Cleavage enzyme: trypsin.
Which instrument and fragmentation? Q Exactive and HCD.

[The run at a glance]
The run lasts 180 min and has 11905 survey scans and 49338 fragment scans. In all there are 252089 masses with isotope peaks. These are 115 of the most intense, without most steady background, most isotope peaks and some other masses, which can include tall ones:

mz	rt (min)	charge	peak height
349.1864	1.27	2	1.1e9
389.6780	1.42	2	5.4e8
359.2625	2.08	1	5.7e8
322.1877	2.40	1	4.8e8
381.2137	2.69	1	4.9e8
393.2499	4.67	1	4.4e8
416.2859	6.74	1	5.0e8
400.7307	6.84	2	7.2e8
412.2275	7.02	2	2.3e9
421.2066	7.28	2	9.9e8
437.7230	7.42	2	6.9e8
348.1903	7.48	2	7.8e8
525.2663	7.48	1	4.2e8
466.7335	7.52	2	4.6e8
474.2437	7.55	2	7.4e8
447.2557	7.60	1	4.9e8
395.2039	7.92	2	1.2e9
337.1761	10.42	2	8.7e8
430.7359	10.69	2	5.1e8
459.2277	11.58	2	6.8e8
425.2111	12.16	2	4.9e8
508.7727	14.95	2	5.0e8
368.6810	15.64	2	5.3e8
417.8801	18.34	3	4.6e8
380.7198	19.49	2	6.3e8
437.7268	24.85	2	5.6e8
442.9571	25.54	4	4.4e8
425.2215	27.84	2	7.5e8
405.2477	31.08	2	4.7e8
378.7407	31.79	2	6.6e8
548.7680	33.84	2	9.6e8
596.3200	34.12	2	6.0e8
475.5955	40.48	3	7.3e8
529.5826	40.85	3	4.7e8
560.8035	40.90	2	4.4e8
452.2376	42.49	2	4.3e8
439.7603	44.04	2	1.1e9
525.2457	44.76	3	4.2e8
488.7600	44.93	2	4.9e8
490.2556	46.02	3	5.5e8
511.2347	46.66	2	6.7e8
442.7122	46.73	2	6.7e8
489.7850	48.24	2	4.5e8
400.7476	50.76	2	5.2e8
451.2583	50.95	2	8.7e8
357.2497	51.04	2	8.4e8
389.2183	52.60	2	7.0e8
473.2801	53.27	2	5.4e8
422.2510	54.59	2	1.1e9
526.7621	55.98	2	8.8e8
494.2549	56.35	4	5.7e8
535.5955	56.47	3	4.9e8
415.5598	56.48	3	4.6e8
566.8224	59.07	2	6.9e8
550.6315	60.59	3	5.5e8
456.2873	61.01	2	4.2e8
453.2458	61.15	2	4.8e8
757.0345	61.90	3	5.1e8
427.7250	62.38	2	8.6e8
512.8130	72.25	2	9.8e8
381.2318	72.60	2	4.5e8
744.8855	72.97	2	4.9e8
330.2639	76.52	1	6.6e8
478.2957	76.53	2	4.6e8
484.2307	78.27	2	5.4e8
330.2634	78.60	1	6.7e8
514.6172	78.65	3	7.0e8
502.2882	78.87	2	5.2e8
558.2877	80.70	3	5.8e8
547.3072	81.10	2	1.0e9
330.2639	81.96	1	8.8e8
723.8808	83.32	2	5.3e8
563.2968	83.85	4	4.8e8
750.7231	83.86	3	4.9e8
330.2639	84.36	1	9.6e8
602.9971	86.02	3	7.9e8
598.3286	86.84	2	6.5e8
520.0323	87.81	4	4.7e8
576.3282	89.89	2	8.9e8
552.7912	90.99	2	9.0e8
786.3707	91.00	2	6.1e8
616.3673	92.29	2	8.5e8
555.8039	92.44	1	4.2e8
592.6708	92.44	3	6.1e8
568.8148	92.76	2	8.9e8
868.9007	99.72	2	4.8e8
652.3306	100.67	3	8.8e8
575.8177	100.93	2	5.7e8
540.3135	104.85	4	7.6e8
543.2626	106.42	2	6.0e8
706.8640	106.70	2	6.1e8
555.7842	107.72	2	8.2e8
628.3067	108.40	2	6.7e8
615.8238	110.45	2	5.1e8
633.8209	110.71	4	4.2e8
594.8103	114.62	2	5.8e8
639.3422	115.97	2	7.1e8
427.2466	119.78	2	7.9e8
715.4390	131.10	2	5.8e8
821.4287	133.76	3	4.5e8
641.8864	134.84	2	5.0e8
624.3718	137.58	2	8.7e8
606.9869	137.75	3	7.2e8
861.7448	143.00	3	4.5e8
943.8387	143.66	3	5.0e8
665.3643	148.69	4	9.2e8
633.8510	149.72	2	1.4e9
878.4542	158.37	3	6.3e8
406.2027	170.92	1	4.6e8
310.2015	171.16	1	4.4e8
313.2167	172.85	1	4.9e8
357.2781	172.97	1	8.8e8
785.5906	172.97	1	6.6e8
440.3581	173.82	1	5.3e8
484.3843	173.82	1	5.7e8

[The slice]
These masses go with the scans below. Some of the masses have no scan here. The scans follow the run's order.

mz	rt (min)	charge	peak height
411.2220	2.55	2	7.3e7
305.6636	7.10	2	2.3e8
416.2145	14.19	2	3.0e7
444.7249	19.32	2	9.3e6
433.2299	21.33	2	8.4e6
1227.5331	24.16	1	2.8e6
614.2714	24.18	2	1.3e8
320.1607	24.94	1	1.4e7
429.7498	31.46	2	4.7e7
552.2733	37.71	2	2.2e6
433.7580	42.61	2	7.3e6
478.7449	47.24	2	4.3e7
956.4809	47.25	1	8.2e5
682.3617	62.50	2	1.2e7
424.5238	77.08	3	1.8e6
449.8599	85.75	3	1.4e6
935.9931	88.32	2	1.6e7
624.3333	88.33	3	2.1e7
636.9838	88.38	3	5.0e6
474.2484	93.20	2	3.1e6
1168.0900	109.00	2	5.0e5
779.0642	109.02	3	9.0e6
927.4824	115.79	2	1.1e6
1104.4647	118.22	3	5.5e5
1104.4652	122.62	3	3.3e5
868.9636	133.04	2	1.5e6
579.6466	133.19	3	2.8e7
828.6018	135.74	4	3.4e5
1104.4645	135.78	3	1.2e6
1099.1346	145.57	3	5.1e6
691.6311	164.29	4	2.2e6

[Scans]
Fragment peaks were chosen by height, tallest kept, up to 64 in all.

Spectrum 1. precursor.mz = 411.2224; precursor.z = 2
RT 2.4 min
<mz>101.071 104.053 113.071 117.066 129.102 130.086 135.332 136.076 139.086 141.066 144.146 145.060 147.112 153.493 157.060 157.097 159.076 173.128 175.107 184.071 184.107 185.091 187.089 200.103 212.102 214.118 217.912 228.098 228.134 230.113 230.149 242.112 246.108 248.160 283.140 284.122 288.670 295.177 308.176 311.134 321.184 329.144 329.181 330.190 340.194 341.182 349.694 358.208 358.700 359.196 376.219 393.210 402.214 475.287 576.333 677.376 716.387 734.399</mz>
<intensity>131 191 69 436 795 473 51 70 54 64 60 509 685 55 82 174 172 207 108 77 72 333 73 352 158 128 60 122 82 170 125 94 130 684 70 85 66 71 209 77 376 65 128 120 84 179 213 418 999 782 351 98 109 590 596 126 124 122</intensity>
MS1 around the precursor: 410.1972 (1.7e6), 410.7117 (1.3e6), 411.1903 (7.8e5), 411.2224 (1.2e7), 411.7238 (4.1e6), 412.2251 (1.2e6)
Fragment matches:
m/z 101.071: imm Q
m/z 117.066: a2
m/z 129.102: y1-H2O
m/z 130.086: y1-NH3
m/z 141.066: GT-H2O internal
m/z 145.060: b2
m/z 147.112: y1
m/z 159.076: GT internal
m/z 212.102: QT-H2O internal
m/z 228.098: b3-H2O
m/z 228.134: VQ internal
m/z 230.113: QT internal
m/z 230.149: y2-H2O
m/z 246.108: b3
m/z 248.160: y2
m/z 288.670: y5++
m/z 329.144: b4-H2O
m/z 329.181: TVQ internal
m/z 330.190: y6-H2O++
m/z 358.208: y3-H2O
m/z 358.700: y7-H2O++
m/z 359.196: y3-NH3
m/z 376.219: y3
m/z 402.214: parent-H2O++
m/z 475.287: y4
m/z 576.333: y5
m/z 677.376: y6
m/z 716.387: y7-H2O
m/z 734.399: y7
Call: SGTTVQTK, very strong

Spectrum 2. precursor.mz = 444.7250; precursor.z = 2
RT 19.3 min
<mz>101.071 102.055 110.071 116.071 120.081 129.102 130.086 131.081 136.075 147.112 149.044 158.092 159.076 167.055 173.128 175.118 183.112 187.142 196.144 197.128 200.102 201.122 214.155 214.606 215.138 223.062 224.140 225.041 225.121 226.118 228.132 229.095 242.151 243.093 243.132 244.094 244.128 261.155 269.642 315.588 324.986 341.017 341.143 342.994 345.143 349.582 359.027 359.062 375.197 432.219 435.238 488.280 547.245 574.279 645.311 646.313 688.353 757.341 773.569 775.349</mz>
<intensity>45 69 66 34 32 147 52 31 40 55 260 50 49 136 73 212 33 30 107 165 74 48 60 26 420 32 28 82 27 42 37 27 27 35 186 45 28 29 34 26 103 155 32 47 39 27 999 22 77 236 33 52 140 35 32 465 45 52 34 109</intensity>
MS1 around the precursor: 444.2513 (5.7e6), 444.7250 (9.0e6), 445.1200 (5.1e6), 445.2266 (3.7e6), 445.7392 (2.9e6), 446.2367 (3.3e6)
Fragment matches:
m/z 101.071: imm Q
m/z 102.055: imm E
m/z 158.092: y1-NH3
m/z 175.118: y1
m/z 215.138: a2
m/z 225.121: b2-H2O
m/z 243.132: b2
m/z 432.219: y3
m/z 547.245: y4
m/z 646.313: y5
m/z 757.341: y6-H2O
m/z 775.349: y6
Call: LEVDQER, strong

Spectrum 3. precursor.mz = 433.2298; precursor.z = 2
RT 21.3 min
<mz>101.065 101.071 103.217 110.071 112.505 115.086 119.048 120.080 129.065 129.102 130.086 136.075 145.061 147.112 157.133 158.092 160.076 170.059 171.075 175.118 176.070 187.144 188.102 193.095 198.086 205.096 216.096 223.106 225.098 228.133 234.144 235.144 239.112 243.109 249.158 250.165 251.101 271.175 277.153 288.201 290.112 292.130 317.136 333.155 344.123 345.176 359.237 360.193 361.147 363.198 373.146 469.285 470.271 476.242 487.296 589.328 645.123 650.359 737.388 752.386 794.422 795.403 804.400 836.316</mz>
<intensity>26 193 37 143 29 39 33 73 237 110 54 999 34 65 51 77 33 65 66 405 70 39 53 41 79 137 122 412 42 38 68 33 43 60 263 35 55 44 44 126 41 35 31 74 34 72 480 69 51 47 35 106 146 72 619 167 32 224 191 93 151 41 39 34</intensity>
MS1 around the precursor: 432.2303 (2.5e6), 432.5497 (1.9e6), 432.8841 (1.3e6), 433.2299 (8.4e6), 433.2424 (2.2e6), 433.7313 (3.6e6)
Fragment matches:
m/z 101.071: a2
m/z 129.065: b2
m/z 136.075: imm Y
m/z 145.061: GS internal
m/z 158.092: y1-NH3
m/z 175.118: y1
m/z 188.102: a3
m/z 198.086: b3-H2O
m/z 216.096: b3
m/z 223.106: SY-CO internal
m/z 251.101: SY internal
m/z 271.175: y2-NH3
m/z 288.201: y2
m/z 292.130: YQ internal
m/z 359.237: y3
m/z 360.193: y6-H2O++
m/z 361.147: b4-H2O
m/z 469.285: y4-H2O
m/z 470.271: y4-NH3
m/z 487.296: y4
m/z 650.359: y5
m/z 737.388: y6
Call: AGSYQALR, very strong

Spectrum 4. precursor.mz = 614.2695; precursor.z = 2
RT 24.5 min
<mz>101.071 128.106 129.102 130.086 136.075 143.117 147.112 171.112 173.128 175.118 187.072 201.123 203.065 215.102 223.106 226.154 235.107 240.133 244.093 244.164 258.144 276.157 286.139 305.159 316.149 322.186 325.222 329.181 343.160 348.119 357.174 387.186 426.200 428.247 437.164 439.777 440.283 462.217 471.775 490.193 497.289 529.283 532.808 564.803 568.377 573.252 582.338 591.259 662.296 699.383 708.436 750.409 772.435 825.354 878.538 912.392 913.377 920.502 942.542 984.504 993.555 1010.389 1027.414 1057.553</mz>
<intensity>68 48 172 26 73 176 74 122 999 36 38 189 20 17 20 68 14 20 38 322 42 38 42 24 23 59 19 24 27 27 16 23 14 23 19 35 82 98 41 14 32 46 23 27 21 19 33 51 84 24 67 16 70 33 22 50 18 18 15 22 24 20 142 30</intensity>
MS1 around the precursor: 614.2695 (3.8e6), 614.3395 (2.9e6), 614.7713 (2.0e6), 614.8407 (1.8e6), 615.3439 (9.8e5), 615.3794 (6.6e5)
Fragment matches:
m/z 129.102: y1-H2O
m/z 130.086: y1-NH3
m/z 136.075: imm Y
m/z 147.112: y1
m/z 173.128: a2
m/z 187.072: EG internal
m/z 201.123: b2
m/z 203.065: DS internal
m/z 215.102: VD internal
m/z 235.107: YA internal
m/z 258.144: y2-H2O
m/z 276.157: y2
m/z 316.149: b3
m/z 387.186: y3-H2O
m/z 437.164: DSYA internal
m/z 462.217: y4
m/z 573.252: y5-H2O
m/z 591.259: y5
m/z 662.296: y6
m/z 825.354: y7
m/z 912.392: y8
m/z 1010.389: y9-NH3
m/z 1027.414: y9
Call: TVDSYAEGEEK, very strong

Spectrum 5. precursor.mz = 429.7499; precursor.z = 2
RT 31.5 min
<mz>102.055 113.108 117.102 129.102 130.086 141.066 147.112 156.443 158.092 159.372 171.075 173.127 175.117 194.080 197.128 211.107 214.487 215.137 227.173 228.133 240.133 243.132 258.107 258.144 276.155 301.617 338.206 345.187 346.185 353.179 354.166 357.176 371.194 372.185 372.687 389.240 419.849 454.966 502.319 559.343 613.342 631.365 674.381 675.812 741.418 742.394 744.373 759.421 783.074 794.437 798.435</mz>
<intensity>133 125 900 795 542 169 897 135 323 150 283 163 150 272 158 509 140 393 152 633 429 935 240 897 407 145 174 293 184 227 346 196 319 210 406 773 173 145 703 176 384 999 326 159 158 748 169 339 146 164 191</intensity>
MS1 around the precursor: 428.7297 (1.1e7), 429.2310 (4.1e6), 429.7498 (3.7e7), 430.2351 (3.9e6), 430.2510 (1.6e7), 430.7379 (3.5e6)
Fragment matches:
m/z 102.055: imm E
m/z 129.102: y1-H2O
m/z 130.086: y1-NH3
m/z 147.112: y1
m/z 211.107: b2-NH3
m/z 215.137: EL-CO internal
m/z 227.173: LL internal
m/z 228.133: b2
m/z 243.132: EL internal
m/z 258.107: QE internal
m/z 258.144: y2-H2O
m/z 276.155: y2
m/z 353.179: QEL-H2O internal
m/z 357.176: b3
m/z 371.194: QEL internal
m/z 389.240: y3
m/z 502.319: y4
m/z 631.365: y5
m/z 741.418: y6-H2O
m/z 742.394: y6-NH3
m/z 759.421: y6
Call: VQELLEK, weak; alternatively VQELIEK, very weak
The I/L forms fit the peaks equally well.

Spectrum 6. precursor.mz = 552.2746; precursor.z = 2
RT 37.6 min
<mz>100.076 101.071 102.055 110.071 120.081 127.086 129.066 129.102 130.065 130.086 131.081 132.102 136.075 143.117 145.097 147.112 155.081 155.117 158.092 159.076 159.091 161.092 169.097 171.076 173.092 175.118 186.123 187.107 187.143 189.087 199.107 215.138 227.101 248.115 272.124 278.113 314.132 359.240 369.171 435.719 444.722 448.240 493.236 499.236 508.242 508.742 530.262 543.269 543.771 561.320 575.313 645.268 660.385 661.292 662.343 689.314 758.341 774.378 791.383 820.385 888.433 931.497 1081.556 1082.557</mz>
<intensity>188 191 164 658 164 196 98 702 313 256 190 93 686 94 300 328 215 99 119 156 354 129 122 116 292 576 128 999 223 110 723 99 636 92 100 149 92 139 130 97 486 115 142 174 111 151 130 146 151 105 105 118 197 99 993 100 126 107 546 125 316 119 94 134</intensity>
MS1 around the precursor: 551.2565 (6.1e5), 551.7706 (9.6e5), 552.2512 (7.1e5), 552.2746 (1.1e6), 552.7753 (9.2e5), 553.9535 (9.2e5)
Fragment matches:
m/z 102.055: imm E
m/z 158.092: y1-NH3
m/z 175.118: y1
m/z 187.107: a2
m/z 314.132: PES internal
m/z 359.240: y3
m/z 435.719: y8-H2O++
m/z 444.722: y8++
m/z 575.313: y5
m/z 662.343: y6
m/z 791.383: y7
m/z 888.433: y8
Call: DVPESSEIAR isolated at M+1, very strong

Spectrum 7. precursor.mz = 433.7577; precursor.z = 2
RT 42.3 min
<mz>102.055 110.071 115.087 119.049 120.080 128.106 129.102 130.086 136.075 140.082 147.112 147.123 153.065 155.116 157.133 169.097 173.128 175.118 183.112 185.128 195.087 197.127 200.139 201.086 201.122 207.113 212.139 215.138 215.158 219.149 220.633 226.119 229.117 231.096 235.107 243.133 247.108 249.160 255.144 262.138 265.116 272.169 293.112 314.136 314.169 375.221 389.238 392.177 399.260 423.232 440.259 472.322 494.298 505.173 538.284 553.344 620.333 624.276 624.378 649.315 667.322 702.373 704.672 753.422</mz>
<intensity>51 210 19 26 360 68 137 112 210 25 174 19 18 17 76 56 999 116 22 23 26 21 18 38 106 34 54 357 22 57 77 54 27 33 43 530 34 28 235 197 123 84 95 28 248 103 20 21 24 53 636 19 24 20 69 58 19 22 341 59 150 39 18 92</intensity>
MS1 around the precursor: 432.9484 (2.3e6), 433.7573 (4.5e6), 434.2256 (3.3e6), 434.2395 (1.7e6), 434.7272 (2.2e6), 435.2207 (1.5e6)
Fragment matches:
m/z 102.055: imm E
m/z 175.118: y1
m/z 215.138: a2
m/z 220.633: y4++
m/z 243.133: b2
m/z 255.144: y2-NH3
m/z 272.169: y2
m/z 314.169: b3
m/z 423.232: y4-NH3
m/z 440.259: y4
m/z 553.344: y5
m/z 624.378: y6
m/z 753.422: y7
Call: IEAIPAPR, very strong

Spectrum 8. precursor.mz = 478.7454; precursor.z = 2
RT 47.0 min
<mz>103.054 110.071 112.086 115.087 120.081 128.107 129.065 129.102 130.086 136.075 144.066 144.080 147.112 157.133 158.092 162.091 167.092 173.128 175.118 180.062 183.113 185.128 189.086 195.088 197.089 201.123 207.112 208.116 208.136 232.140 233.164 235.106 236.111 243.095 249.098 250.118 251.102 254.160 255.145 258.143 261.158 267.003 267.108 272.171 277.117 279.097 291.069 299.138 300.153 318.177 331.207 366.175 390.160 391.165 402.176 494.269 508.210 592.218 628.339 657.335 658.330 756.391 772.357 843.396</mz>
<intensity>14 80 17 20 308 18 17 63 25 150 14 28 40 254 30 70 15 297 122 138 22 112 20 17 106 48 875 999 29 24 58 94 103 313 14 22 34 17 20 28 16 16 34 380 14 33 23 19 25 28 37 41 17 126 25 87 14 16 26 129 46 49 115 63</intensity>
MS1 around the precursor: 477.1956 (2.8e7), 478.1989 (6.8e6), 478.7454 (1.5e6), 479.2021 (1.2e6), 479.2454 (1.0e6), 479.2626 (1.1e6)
Fragment matches:
m/z 112.086: imm R-NH3
m/z 136.075: imm Y
m/z 157.133: a2
m/z 158.092: y1-NH3
m/z 175.118: y1
m/z 185.128: b2
m/z 232.140: y2
m/z 300.153: b3
m/z 331.207: y3
m/z 494.269: y4
m/z 657.335: y5
m/z 772.357: y6
m/z 843.396: y7
Call: LADYYVGR, very strong

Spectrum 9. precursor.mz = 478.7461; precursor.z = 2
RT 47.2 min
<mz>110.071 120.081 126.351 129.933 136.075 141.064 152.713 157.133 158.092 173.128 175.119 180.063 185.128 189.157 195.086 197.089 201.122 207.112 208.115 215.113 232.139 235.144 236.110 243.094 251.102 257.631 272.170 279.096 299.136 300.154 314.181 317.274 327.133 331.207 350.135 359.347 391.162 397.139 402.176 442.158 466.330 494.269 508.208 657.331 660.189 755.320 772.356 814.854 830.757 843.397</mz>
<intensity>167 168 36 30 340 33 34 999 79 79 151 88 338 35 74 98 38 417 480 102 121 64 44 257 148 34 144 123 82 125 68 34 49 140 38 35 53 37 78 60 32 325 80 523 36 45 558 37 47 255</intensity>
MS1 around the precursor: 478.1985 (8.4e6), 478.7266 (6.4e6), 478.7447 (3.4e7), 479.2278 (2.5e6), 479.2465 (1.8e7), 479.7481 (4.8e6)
The same precursor as scan 8 and at about the same time. The peaks in common include that scan's b3, y1, y2, y3, y4, y5, y6 and y7.
Fragment matches:
m/z 136.075: imm Y
m/z 157.133: a2
m/z 158.092: y1-NH3
m/z 175.119: y1
m/z 185.128: b2
m/z 215.113: y2-NH3
m/z 232.139: y2
m/z 251.102: DY-CO internal
m/z 279.096: DY internal
m/z 299.136: YY-CO internal
m/z 300.154: b3
m/z 314.181: y3-NH3
m/z 327.133: YY internal
m/z 331.207: y3
m/z 350.135: ADY internal
m/z 442.158: DYY internal
m/z 494.269: y4
m/z 657.331: y5
m/z 772.356: y6
m/z 843.397: y7
Call: LADYYVGR, very strong

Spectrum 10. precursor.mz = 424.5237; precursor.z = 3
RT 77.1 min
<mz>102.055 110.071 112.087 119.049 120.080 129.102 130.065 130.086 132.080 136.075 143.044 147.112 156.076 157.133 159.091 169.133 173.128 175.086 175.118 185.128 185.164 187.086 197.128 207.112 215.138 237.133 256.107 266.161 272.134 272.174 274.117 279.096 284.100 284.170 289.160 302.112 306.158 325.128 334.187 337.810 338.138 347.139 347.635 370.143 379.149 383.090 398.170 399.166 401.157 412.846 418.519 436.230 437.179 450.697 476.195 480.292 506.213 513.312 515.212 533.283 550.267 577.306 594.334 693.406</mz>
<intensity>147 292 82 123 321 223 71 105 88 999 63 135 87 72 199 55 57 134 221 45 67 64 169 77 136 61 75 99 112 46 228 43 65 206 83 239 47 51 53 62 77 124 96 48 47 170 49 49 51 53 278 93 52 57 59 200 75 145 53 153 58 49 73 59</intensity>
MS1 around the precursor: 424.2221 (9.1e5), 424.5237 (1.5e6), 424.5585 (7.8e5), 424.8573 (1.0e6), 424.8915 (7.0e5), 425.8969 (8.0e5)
Fragment matches:
m/z 102.055: a1
m/z 112.087: imm R-NH3
m/z 120.080: imm F
m/z 175.118: y1
m/z 215.138: a2
m/z 272.134: y2-NH3
m/z 289.160: y2
m/z 401.157: y6++
m/z 418.519: parent-H2O+++
m/z 436.230: y3
m/z 450.697: y7++
m/z 506.213: y8-H2O++
m/z 515.212: y8++
m/z 533.283: y4
Call: ELEVTEPFNR, carrying a calcium ion in place of two protons (+37.947 Da) at an undetermined site, moderate

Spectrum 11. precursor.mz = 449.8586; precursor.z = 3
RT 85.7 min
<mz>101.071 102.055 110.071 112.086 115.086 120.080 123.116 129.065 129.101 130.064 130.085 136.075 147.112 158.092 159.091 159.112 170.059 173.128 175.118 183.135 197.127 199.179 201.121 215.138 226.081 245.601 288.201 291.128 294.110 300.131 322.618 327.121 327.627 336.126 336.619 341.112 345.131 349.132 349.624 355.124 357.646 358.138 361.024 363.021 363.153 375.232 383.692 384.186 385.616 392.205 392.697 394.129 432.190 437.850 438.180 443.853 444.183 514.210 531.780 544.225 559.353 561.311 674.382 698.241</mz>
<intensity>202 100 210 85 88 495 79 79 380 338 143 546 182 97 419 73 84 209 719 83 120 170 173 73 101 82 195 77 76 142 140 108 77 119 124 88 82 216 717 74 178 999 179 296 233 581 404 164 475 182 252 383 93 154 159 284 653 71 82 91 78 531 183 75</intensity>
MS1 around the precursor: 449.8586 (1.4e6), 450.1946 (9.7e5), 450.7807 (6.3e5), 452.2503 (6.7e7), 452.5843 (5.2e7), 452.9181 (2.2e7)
Fragment matches:
m/z 101.071: a1
m/z 112.086: imm R-NH3
m/z 136.075: imm Y
m/z 158.092: y1-NH3
m/z 159.091: imm W
m/z 175.118: y1
m/z 226.081: b2-H2O
m/z 288.201: y2
m/z 349.132: y5-NH3++
m/z 355.124: b3-NH3
m/z 357.646: y5++
m/z 375.232: y3
m/z 443.853: parent-H2O+++
m/z 444.183: parent-NH3+++
m/z 544.225: y8-NH3++
m/z 561.311: y4
Call: QDQYVDWSIR with a calcium ion in place of two protons (+37.947 Da) (unlocalised), strong

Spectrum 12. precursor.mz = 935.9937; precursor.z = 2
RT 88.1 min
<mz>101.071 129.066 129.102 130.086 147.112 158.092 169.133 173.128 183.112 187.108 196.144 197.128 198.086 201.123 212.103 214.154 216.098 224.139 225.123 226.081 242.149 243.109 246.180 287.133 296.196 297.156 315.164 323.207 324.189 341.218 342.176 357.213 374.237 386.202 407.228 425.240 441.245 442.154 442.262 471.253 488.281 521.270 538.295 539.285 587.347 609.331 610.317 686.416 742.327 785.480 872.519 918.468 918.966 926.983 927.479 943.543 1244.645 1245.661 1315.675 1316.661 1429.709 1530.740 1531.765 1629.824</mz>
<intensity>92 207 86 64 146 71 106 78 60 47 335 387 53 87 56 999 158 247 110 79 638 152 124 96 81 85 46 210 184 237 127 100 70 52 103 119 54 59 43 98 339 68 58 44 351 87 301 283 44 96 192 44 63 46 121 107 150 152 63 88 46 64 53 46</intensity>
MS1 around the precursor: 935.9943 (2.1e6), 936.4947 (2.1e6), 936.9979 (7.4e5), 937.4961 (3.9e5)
Fragment matches:
m/z 101.071: a1
m/z 129.066: AG internal
m/z 129.102: y1-H2O
m/z 130.086: y1-NH3
m/z 147.112: y1
m/z 173.128: VT-CO internal
m/z 183.112: VT-H2O internal
m/z 187.108: SV internal
m/z 198.086: TN-H2O internal
m/z 201.123: VT internal
m/z 214.154: a2
m/z 216.098: TN internal
m/z 224.139: b2-H2O
m/z 225.123: b2-NH3
m/z 242.149: b2
m/z 243.109: NQ internal
m/z 246.180: y2
m/z 287.133: TNA internal
m/z 297.156: VTN-H2O internal
m/z 315.164: VTN internal
m/z 323.207: b3-H2O
m/z 324.189: b3-NH3
m/z 341.218: b3
m/z 342.176: VNQ internal
m/z 357.213: y3-NH3
m/z 374.237: y3
m/z 386.202: VTNA internal
m/z 425.240: b4-NH3
m/z 441.245: VVNQ internal
m/z 442.262: b4
m/z 471.253: y4-NH3
m/z 488.281: y4
m/z 538.295: b5-H2O
m/z 539.285: b5-NH3
m/z 587.347: y5
m/z 609.331: b6-H2O
m/z 610.317: b6-NH3
m/z 686.416: y6
m/z 785.480: y7
m/z 872.519: y8
m/z 926.983: parent-H2O++
m/z 927.479: parent-NH3++
m/z 943.543: y9
m/z 1244.645: y12
m/z 1315.675: y13
m/z 1429.709: y14
m/z 1530.740: y15
m/z 1629.824: y16
Call: QIVTNAGDEASVVVNQVK, very strong

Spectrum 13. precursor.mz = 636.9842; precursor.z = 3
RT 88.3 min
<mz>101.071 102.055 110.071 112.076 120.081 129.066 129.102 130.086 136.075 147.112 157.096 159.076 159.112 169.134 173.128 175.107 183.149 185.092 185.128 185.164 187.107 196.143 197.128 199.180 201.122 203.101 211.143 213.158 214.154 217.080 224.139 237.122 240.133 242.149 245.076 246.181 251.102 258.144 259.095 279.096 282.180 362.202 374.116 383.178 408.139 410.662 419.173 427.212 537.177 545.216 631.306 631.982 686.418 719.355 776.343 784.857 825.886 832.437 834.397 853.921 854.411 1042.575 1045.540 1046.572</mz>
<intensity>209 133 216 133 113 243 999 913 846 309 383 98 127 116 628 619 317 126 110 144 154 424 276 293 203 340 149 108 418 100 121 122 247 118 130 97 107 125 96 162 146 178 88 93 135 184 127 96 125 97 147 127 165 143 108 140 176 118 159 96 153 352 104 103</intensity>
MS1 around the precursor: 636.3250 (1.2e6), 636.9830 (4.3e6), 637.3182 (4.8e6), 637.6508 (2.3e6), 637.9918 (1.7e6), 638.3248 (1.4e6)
Fragment matches:
m/z 101.071: a1
m/z 102.055: imm E
m/z 129.102: y1-H2O
m/z 130.086: y1-NH3
m/z 147.112: y1
m/z 214.154: a2
m/z 224.139: b2-H2O
m/z 240.133: ASV-H2O internal
m/z 242.149: b2
m/z 246.181: y2
m/z 258.144: ASV internal
m/z 631.306: parent-NH3+++
m/z 686.418: y6
m/z 825.886: y16-NH3++
m/z 834.397: y16++
Call: QIVTNAGDEASVVVNQVK plus a potassium ion in place of a proton (+37.956 Da), site not determined, weak

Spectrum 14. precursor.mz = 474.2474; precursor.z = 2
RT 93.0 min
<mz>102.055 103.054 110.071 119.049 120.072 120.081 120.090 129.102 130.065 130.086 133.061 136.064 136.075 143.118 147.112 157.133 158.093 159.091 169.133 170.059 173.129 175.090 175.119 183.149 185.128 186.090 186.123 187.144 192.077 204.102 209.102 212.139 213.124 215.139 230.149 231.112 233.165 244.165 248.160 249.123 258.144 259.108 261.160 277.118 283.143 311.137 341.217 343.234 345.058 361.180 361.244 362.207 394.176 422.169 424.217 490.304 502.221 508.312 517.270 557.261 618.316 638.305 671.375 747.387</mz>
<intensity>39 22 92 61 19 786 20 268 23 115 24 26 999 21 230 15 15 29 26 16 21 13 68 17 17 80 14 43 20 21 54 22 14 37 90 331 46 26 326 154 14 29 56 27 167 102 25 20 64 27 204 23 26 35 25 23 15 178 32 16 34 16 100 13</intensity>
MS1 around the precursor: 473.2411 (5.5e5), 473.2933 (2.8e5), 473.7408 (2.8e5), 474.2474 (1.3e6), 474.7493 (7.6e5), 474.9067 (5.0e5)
Fragment matches:
m/z 102.055: a1
m/z 120.081: imm F
m/z 129.102: y1-H2O
m/z 130.086: y1-NH3
m/z 136.075: imm Y
m/z 147.112: y1
m/z 187.144: LT-CO internal
m/z 215.139: LT internal
m/z 230.149: y2-H2O
m/z 233.165: FL-CO internal
m/z 248.160: y2
m/z 249.123: a2
m/z 259.108: b2-H2O
m/z 261.160: FL internal
m/z 277.118: b2
m/z 283.143: FY-CO internal
m/z 311.137: FY internal
m/z 343.234: y3-H2O
m/z 361.244: y3
m/z 362.207: FLT internal
m/z 422.169: b3-H2O
m/z 490.304: y4-H2O
m/z 508.312: y4
m/z 671.375: y5
Call: EFYFLTK, strong

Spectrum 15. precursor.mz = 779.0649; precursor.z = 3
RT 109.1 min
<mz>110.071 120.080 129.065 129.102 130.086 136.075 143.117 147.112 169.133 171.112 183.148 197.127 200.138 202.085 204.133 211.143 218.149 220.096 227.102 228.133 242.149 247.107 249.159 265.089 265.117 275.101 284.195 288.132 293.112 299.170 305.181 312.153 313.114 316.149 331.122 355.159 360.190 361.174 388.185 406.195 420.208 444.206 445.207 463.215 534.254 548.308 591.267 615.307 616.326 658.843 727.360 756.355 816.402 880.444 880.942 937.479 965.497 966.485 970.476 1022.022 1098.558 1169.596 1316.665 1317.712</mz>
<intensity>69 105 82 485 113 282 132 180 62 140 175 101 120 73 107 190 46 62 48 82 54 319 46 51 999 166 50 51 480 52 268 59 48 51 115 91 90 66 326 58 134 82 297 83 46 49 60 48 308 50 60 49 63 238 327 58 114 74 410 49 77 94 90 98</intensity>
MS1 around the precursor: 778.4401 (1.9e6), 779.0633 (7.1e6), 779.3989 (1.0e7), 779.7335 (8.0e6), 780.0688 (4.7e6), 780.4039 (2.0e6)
Fragment matches:
m/z 120.080: imm F
m/z 129.065: GA internal
m/z 129.102: y1-H2O
m/z 130.086: y1-NH3
m/z 136.075: imm Y
m/z 143.117: LG-CO internal
m/z 147.112: y1
m/z 169.133: PV-CO internal
m/z 171.112: LG internal
m/z 197.127: PV internal
m/z 200.138: AK internal
m/z 204.133: y2
m/z 227.102: PE internal
m/z 228.133: GLG internal
m/z 242.149: LGA internal
m/z 265.117: a2
m/z 275.101: b2-H2O
m/z 284.195: LGL internal
m/z 293.112: b2
m/z 299.170: GLGA internal
m/z 305.181: y3
m/z 312.153: PVD internal
m/z 316.149: SDI internal
m/z 331.122: GASD internal
m/z 355.159: PEQ internal
m/z 388.185: b3-H2O
m/z 406.195: b3
m/z 420.208: y4
m/z 445.207: b4-H2O
m/z 463.215: b4
m/z 615.307: b6-H2O
m/z 616.326: y6
m/z 658.843: y12++
m/z 727.360: y7-NH3
m/z 816.402: y15++
m/z 880.444: y17++
m/z 880.942: y17++ iso1
m/z 965.497: y19++
m/z 970.476: y9
m/z 1022.022: y20++
m/z 1098.558: y10
m/z 1169.596: y11
m/z 1316.665: y12
Call: EYLGLGASDIFAKPEQPVDTGK, very strong

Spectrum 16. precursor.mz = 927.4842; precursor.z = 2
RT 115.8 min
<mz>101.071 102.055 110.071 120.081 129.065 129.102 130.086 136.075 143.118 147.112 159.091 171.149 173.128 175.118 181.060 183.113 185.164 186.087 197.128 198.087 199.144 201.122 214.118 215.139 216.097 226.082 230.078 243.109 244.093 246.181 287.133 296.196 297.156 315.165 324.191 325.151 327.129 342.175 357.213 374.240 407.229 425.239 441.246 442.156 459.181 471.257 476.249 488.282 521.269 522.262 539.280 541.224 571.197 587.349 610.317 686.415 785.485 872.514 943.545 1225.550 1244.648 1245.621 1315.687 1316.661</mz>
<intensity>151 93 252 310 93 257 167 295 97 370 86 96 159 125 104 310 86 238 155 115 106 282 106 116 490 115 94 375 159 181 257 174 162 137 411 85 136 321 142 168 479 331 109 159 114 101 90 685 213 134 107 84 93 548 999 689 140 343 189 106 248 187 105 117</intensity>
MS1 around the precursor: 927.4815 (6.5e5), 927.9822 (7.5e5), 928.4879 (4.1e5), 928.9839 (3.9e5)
Compared with scan 12, the neutral mass is about 17.02 Da lighter. Recurring here: scan 12's y4, y5, y6, y7, y8, y9, y12 and y13. Shifted by that mass: that scan's b3 to 324.191, b4 to 425.239.
Fragment matches:
m/z 101.071: imm Q
m/z 102.055: imm E
m/z 129.065: AG internal
m/z 129.102: y1-H2O
m/z 130.086: y1-NH3
m/z 147.112: y1
m/z 171.149: VV-CO internal
m/z 173.128: VT-CO internal
m/z 183.113: VT-H2O internal
m/z 186.087: NA internal
m/z 197.128: a2
m/z 198.087: TN-H2O internal
m/z 199.144: VV internal
m/z 201.122: VT internal
m/z 214.118: VN internal
m/z 216.097: TN internal
m/z 243.109: NQ internal
m/z 244.093: AGD internal
m/z 246.181: y2
m/z 287.133: TNA internal
m/z 296.196: a3
m/z 297.156: VTN-H2O internal
m/z 315.165: VTN internal
m/z 324.191: b3
m/z 342.175: VNQ internal
m/z 357.213: y3-NH3
m/z 374.240: y3
m/z 407.229: b4-H2O
m/z 425.239: b4
m/z 441.246: VVNQ internal
m/z 471.257: y4-NH3
m/z 488.282: y4
m/z 521.269: b5-H2O
m/z 539.280: b5
m/z 587.349: y5
m/z 610.317: b6
m/z 686.415: y6
m/z 785.485: y7
m/z 872.514: y8
m/z 943.545: y9
m/z 1244.648: y12
m/z 1315.687: y13
Call: (-17.03)-QIVTNAGDEASVVVNQVK, very strong

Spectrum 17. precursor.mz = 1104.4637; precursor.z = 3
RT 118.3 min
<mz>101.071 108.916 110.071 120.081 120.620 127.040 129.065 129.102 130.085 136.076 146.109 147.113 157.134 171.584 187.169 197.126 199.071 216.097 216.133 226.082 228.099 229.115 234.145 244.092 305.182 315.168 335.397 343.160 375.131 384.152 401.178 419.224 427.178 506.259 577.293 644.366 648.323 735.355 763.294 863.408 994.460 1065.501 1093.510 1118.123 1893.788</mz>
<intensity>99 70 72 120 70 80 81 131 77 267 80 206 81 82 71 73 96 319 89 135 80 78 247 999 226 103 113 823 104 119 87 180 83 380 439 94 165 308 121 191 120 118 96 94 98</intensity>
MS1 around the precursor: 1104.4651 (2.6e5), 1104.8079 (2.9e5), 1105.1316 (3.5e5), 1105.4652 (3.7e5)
Fragment matches:
m/z 101.071: imm Q
m/z 129.102: y1-H2O
m/z 130.085: y1-NH3
m/z 136.076: imm Y
m/z 147.113: y1
m/z 216.097: a2
m/z 216.133: y2-H2O
m/z 226.082: b2-H2O
m/z 234.145: y2
m/z 244.092: b2
m/z 305.182: y3
m/z 315.168: a3
m/z 343.160: b3
m/z 375.131: MNE internal
m/z 401.178: SQNA internal
m/z 419.224: y4
m/z 506.259: y5
m/z 577.293: y6
m/z 648.323: y7
m/z 735.355: y8
m/z 994.460: y10
m/z 1065.501: y11
Call: NEVMSAMNEIYSQNASSM(+15.99)QDAMQSAASNASK, weak; alternatively NEVMSAM(+15.99)NEIYSQNASSMQDAMQSAASNASK, weak; alternatively NEVM(+15.99)SAMNEIYSQNASSMQDAMQSAASNASK, very weak
Localization is not certain.

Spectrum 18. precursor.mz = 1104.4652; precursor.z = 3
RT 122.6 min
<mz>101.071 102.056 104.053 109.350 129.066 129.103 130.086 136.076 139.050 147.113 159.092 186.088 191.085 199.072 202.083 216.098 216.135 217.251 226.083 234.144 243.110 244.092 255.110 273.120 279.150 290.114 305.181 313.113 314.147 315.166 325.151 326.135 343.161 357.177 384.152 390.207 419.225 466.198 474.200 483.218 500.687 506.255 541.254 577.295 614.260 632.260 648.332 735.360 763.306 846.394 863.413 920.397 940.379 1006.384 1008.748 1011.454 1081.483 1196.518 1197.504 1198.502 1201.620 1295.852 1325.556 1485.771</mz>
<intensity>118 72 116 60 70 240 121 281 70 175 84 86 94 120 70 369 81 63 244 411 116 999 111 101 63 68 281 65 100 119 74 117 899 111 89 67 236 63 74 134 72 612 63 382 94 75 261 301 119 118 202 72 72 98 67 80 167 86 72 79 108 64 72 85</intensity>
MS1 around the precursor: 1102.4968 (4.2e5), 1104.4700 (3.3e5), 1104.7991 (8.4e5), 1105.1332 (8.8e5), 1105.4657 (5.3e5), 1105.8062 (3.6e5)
Fragment matches:
m/z 101.071: imm Q
m/z 102.056: imm E
m/z 104.053: imm M
m/z 129.103: y1-H2O
m/z 130.086: y1-NH3
m/z 136.076: imm Y
m/z 147.113: y1
m/z 186.088: NA internal
m/z 202.083: SN internal
m/z 216.098: a2
m/z 216.135: y2-H2O
m/z 226.083: b2-H2O
m/z 234.144: y2
m/z 243.110: QN internal
m/z 244.092: b2
m/z 255.110: NAS-H2O internal
m/z 273.120: NAS internal
m/z 290.114: MSA internal
m/z 305.181: y3
m/z 314.147: QNA internal
m/z 315.166: a3
m/z 325.151: b3-H2O
m/z 326.135: b3-NH3
m/z 343.161: b3
m/z 357.177: NEI internal
m/z 419.225: y4
m/z 474.200: b4
m/z 506.255: y5
m/z 541.254: y11++
m/z 577.295: y6
m/z 614.260: b6-H2O
m/z 632.260: b6
m/z 648.332: y7
m/z 735.360: y8
m/z 763.306: b7
m/z 846.394: y9-NH3
m/z 863.413: y9
m/z 1006.384: b9
m/z 1081.483: y11
m/z 1196.518: y12
Call: NEVMSAMNEIYSQNASSMQDAM(+15.99)QSAASNASK, very strong

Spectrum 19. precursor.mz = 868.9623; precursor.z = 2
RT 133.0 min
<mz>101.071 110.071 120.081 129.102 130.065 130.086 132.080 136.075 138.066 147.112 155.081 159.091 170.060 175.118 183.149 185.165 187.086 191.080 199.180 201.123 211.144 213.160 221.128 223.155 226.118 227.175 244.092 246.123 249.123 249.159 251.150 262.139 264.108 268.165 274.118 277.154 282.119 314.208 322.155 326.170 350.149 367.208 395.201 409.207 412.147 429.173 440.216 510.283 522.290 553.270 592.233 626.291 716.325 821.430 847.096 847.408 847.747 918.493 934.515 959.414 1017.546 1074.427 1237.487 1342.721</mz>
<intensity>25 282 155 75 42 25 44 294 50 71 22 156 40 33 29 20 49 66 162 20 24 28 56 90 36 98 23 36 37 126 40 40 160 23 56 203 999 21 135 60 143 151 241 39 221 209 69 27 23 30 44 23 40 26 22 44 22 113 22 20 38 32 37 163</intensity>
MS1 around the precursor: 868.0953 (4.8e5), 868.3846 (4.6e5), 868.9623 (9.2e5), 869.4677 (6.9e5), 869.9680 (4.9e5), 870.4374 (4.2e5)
Fragment matches:
m/z 110.071: imm H
m/z 120.081: imm F
m/z 129.102: y1-H2O
m/z 130.086: y1-NH3
m/z 147.112: y1
m/z 155.081: PG internal
m/z 183.149: IP-CO internal
m/z 211.144: IP internal
m/z 223.155: HI-CO internal
m/z 251.150: HI internal
m/z 262.139: y2
m/z 264.108: b3-H2O
m/z 268.165: PGL internal
m/z 282.119: b3
m/z 326.170: PLD internal
m/z 367.208: a4
m/z 395.201: b4
m/z 409.207: y3
m/z 522.290: y4
m/z 821.430: y7
m/z 918.493: y8
m/z 1342.721: y12
Call: SGHIPLDVPGLEIFDK, very strong

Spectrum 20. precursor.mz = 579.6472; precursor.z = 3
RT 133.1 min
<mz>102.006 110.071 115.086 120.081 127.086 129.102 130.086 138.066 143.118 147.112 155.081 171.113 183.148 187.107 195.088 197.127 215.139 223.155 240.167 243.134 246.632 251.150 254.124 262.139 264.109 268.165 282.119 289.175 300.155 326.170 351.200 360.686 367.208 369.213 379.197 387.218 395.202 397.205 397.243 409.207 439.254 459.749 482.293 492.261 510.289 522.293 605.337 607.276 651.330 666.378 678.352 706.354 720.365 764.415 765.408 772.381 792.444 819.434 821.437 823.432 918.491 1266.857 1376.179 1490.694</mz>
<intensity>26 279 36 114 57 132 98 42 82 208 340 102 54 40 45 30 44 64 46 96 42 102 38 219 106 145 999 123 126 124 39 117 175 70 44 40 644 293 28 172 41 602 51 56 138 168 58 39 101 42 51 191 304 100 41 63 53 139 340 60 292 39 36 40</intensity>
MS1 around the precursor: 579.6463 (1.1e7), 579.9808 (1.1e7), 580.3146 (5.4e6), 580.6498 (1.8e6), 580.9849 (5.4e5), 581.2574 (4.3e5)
The same neutral mass as scan 19, at another charge and at about the same time. The peaks in common include that scan's b3, b4, y1, y2, y3, y4, y7 and y8.
Fragment matches:
m/z 110.071: imm H
m/z 120.081: imm F
m/z 127.086: PG-CO internal
m/z 129.102: y1-H2O
m/z 130.086: y1-NH3
m/z 143.118: GL-CO internal
m/z 147.112: y1
m/z 155.081: PG internal
m/z 171.113: GL internal
m/z 195.088: GH internal
m/z 197.127: VP internal
m/z 215.139: LE-CO internal
m/z 223.155: HI-CO internal
m/z 243.134: LE internal
m/z 246.632: b5++
m/z 251.150: HI internal
m/z 254.124: a3
m/z 262.139: y2
m/z 264.109: b3-H2O
m/z 268.165: PGL internal
m/z 282.119: b3
m/z 300.155: GLE internal
m/z 326.170: y5++
m/z 360.686: b7++
m/z 367.208: a4
m/z 395.202: b4
m/z 397.205: PGLE internal
m/z 409.207: y3
m/z 439.254: IPLD internal
m/z 459.749: y8++
m/z 510.289: PGLEI internal
m/z 522.293: y4
m/z 605.337: b6
m/z 651.330: y5
m/z 720.365: b7
m/z 764.415: y6
m/z 819.434: b8
m/z 821.437: y7
m/z 918.491: y8
Call: SGHIPLDVPGLEIFDK, very strong

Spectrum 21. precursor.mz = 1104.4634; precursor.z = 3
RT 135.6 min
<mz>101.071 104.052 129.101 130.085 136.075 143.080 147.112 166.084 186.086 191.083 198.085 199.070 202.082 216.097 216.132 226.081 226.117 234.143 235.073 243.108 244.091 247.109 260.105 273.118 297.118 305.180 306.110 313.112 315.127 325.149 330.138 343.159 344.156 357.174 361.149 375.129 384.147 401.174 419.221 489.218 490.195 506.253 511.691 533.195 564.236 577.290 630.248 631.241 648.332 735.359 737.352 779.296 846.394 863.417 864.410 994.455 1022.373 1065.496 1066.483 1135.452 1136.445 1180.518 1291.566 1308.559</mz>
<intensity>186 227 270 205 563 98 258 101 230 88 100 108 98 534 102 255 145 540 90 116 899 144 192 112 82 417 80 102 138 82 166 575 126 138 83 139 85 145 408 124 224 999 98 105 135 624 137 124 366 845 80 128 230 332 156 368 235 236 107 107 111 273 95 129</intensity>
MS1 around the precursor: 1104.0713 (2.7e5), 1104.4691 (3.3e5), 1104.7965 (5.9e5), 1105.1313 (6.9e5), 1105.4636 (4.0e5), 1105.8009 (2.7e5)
Same precursor as scan 18, but 13 min later. A modification may sit on another residue here, which would move the fragments between the two sites. Recurring here: that scan's y2, y3, y4, y5, y6, y7, y8 and y9.
Fragment matches:
m/z 101.071: imm Q
m/z 104.052: imm M
m/z 129.101: y1-H2O
m/z 130.085: y1-NH3
m/z 136.075: imm Y
m/z 143.080: AA internal
m/z 147.112: y1
m/z 186.086: NA internal
m/z 202.082: SN internal
m/z 216.097: a2
m/z 216.132: y2-H2O
m/z 226.081: b2-H2O
m/z 234.143: y2
m/z 235.073: M(+15.99)S internal
m/z 243.108: QN internal
m/z 244.091: b2
m/z 247.109: VM(+15.99) internal
m/z 260.105: MQ internal
m/z 273.118: NAS internal
m/z 305.180: y3
m/z 306.110: M(+15.99)SA internal
m/z 315.127: QDA internal
m/z 325.149: b3-H2O
m/z 330.138: SQN internal
m/z 343.159: b3
m/z 344.156: AASN internal
m/z 357.174: NEI internal
m/z 375.129: MNE internal
m/z 401.174: SQNA internal
m/z 419.221: y4
m/z 489.218: y10-NH3++
m/z 490.195: b4
m/z 506.253: y5
m/z 577.290: y6
m/z 630.248: b6-H2O
m/z 631.241: b6-NH3
m/z 648.332: y7
m/z 735.359: y8
m/z 779.296: b7
m/z 846.394: y9-NH3
m/z 863.417: y9
m/z 994.455: y10
m/z 1065.496: y11
m/z 1180.518: y12
Call: NEVM(+15.99)SAMNEIYSQNASSMQDAMQSAASNASK, very strong

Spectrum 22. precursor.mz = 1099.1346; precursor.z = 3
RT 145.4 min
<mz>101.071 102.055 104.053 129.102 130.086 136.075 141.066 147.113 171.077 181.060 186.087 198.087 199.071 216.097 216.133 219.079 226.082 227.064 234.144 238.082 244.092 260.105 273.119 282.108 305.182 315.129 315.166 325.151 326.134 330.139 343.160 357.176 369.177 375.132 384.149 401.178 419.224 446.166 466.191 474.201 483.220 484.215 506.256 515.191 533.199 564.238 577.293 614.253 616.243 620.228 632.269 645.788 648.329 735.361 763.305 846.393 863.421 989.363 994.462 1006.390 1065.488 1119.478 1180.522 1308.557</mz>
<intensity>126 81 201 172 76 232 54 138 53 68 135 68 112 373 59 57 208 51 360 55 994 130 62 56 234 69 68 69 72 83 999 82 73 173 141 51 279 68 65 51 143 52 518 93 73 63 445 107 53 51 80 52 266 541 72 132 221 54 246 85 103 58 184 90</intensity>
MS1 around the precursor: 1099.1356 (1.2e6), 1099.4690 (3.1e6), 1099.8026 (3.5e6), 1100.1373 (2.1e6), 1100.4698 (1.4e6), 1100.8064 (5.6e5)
Compared with scan 21, this peptide measures about 15.99 Da lighter. The peaks in common include scan 21's y5, y6, y7, y8, y9, y10, y11 and y12. Moved by the same mass: that scan's b4 to 474.201, b7 to 763.305.
Fragment matches:
m/z 101.071: imm Q
m/z 102.055: imm E
m/z 104.053: imm M
m/z 129.102: y1-H2O
m/z 130.086: y1-NH3
m/z 136.075: imm Y
m/z 147.113: y1
m/z 186.087: NA internal
m/z 216.097: a2
m/z 216.133: y2-H2O
m/z 219.079: MS internal
m/z 226.082: b2-H2O
m/z 227.064: b2-NH3
m/z 234.144: y2
m/z 244.092: b2
m/z 260.105: MQ internal
m/z 273.119: NAS internal
m/z 305.182: y3
m/z 315.129: QDA internal
m/z 315.166: a3
m/z 325.151: b3-H2O
m/z 326.134: b3-NH3
m/z 330.139: SQN internal
m/z 343.160: b3
m/z 357.176: NEI internal
m/z 375.132: MNE internal
m/z 401.178: SQNA internal
m/z 419.224: y4
m/z 446.166: AMNE internal
m/z 474.201: b4
m/z 506.256: y5
m/z 577.293: y6
m/z 614.253: b6-H2O
m/z 632.269: b6
m/z 645.788: y13-H2O++
m/z 648.329: y7
m/z 735.361: y8
m/z 763.305: b7
m/z 846.393: y9-NH3
m/z 863.421: y9
m/z 989.363: b9-NH3
m/z 994.462: y10
m/z 1006.390: b9
m/z 1065.488: y11
m/z 1119.478: b10
m/z 1180.522: y12
Call: NEVMSAMNEIYSQNASSMQDAMQSAASNASK, very strong

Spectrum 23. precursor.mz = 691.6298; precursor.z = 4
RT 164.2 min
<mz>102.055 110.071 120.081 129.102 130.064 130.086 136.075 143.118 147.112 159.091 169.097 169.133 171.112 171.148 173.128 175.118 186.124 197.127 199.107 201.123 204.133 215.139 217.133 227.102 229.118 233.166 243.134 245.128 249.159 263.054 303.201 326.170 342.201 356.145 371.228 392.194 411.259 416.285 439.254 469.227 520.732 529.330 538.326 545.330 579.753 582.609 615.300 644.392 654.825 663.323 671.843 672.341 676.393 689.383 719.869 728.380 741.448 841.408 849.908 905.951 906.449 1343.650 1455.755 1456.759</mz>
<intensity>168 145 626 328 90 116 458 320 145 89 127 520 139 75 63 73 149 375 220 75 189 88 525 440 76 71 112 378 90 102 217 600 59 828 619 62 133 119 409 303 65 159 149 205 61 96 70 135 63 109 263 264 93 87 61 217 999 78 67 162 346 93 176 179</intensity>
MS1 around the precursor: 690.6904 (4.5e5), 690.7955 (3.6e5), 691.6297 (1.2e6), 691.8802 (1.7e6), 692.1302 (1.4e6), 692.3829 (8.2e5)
Fragment matches:
m/z 102.055: imm E
m/z 110.071: imm H
m/z 120.081: imm F
m/z 129.102: y1-H2O
m/z 130.086: y1-NH3
m/z 147.112: y1
m/z 186.124: y2-H2O
m/z 204.133: y2
m/z 217.133: a2
m/z 245.128: b2
m/z 303.201: y3
m/z 326.170: PVE internal
m/z 342.201: ELV internal
m/z 356.145: PEE internal
m/z 371.228: y7++
m/z 392.194: b3
m/z 416.285: y4
m/z 439.254: ELVP internal
m/z 469.227: IPEE internal
m/z 538.326: PVEIV internal
m/z 545.330: y5
m/z 615.300: b10++
m/z 644.392: y6
m/z 663.323: b11-NH3++
m/z 671.843: b11++
m/z 672.341: b11++ iso1
m/z 719.869: b12-NH3++
m/z 728.380: b12++
m/z 741.448: y7
m/z 905.951: b15++
m/z 906.449: b15++ iso1
m/z 1455.755: b12
m/z 1456.759: b12 iso1
Call: FPFDHLDATK(+57.02)LIPEELVPVEIVGK, weak; alternatively FPFDH(+57.02)LDATKLIPEELVPVEIVGK, very weak
Localization is not certain.

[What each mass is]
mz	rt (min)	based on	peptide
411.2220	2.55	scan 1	SGTTVQTK
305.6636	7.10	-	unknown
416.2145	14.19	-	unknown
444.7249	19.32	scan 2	LEVDQER
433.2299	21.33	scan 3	AGSYQALR
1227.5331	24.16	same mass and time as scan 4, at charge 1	TVDSYAEGEEK
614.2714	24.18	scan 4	TVDSYAEGEEK
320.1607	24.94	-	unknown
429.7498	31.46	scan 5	VQELLEK (I or L uncertain)
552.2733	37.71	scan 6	DVPESSEIAR isolated at M+1
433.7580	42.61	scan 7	IEAIPAPR
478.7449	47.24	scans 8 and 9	LADYYVGR
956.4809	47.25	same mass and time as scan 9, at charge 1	LADYYVGR
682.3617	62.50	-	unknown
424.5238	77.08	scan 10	ELEVTEPFNR and a calcium ion in place of two protons (+37.947 Da), position not fixed by the fragments (uncertain)
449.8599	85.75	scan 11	QDQYVDWSIR, carrying a calcium ion in place of two protons (+37.947 Da) at an undetermined site
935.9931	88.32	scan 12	QIVTNAGDEASVVVNQVK
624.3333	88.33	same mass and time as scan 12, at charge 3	QIVTNAGDEASVVVNQVK
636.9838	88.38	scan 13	QIVTNAGDEASVVVNQVK + a potassium ion in place of a proton (+37.956 Da) (site open) (only a guess)
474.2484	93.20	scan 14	EFYFLTK
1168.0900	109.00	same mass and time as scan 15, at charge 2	EYLGLGASDIFAKPEQPVDTGK
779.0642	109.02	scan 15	EYLGLGASDIFAKPEQPVDTGK
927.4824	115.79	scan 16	(-17.03)-QIVTNAGDEASVVVNQVK
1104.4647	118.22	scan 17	NEVMSAMNEIYSQNASSM(+15.99)QDAMQSAASNASK (site uncertain)
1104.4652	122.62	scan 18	NEVMSAMNEIYSQNASSMQDAM(+15.99)QSAASNASK
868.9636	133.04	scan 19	SGHIPLDVPGLEIFDK
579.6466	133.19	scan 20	SGHIPLDVPGLEIFDK
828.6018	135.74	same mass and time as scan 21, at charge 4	NEVM(+15.99)SAMNEIYSQNASSMQDAMQSAASNASK
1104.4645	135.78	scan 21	NEVM(+15.99)SAMNEIYSQNASSMQDAMQSAASNASK
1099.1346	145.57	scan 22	NEVMSAMNEIYSQNASSMQDAMQSAASNASK
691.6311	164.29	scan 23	FPFDHLDATK(+57.02)LIPEELVPVEIVGK (uncertain)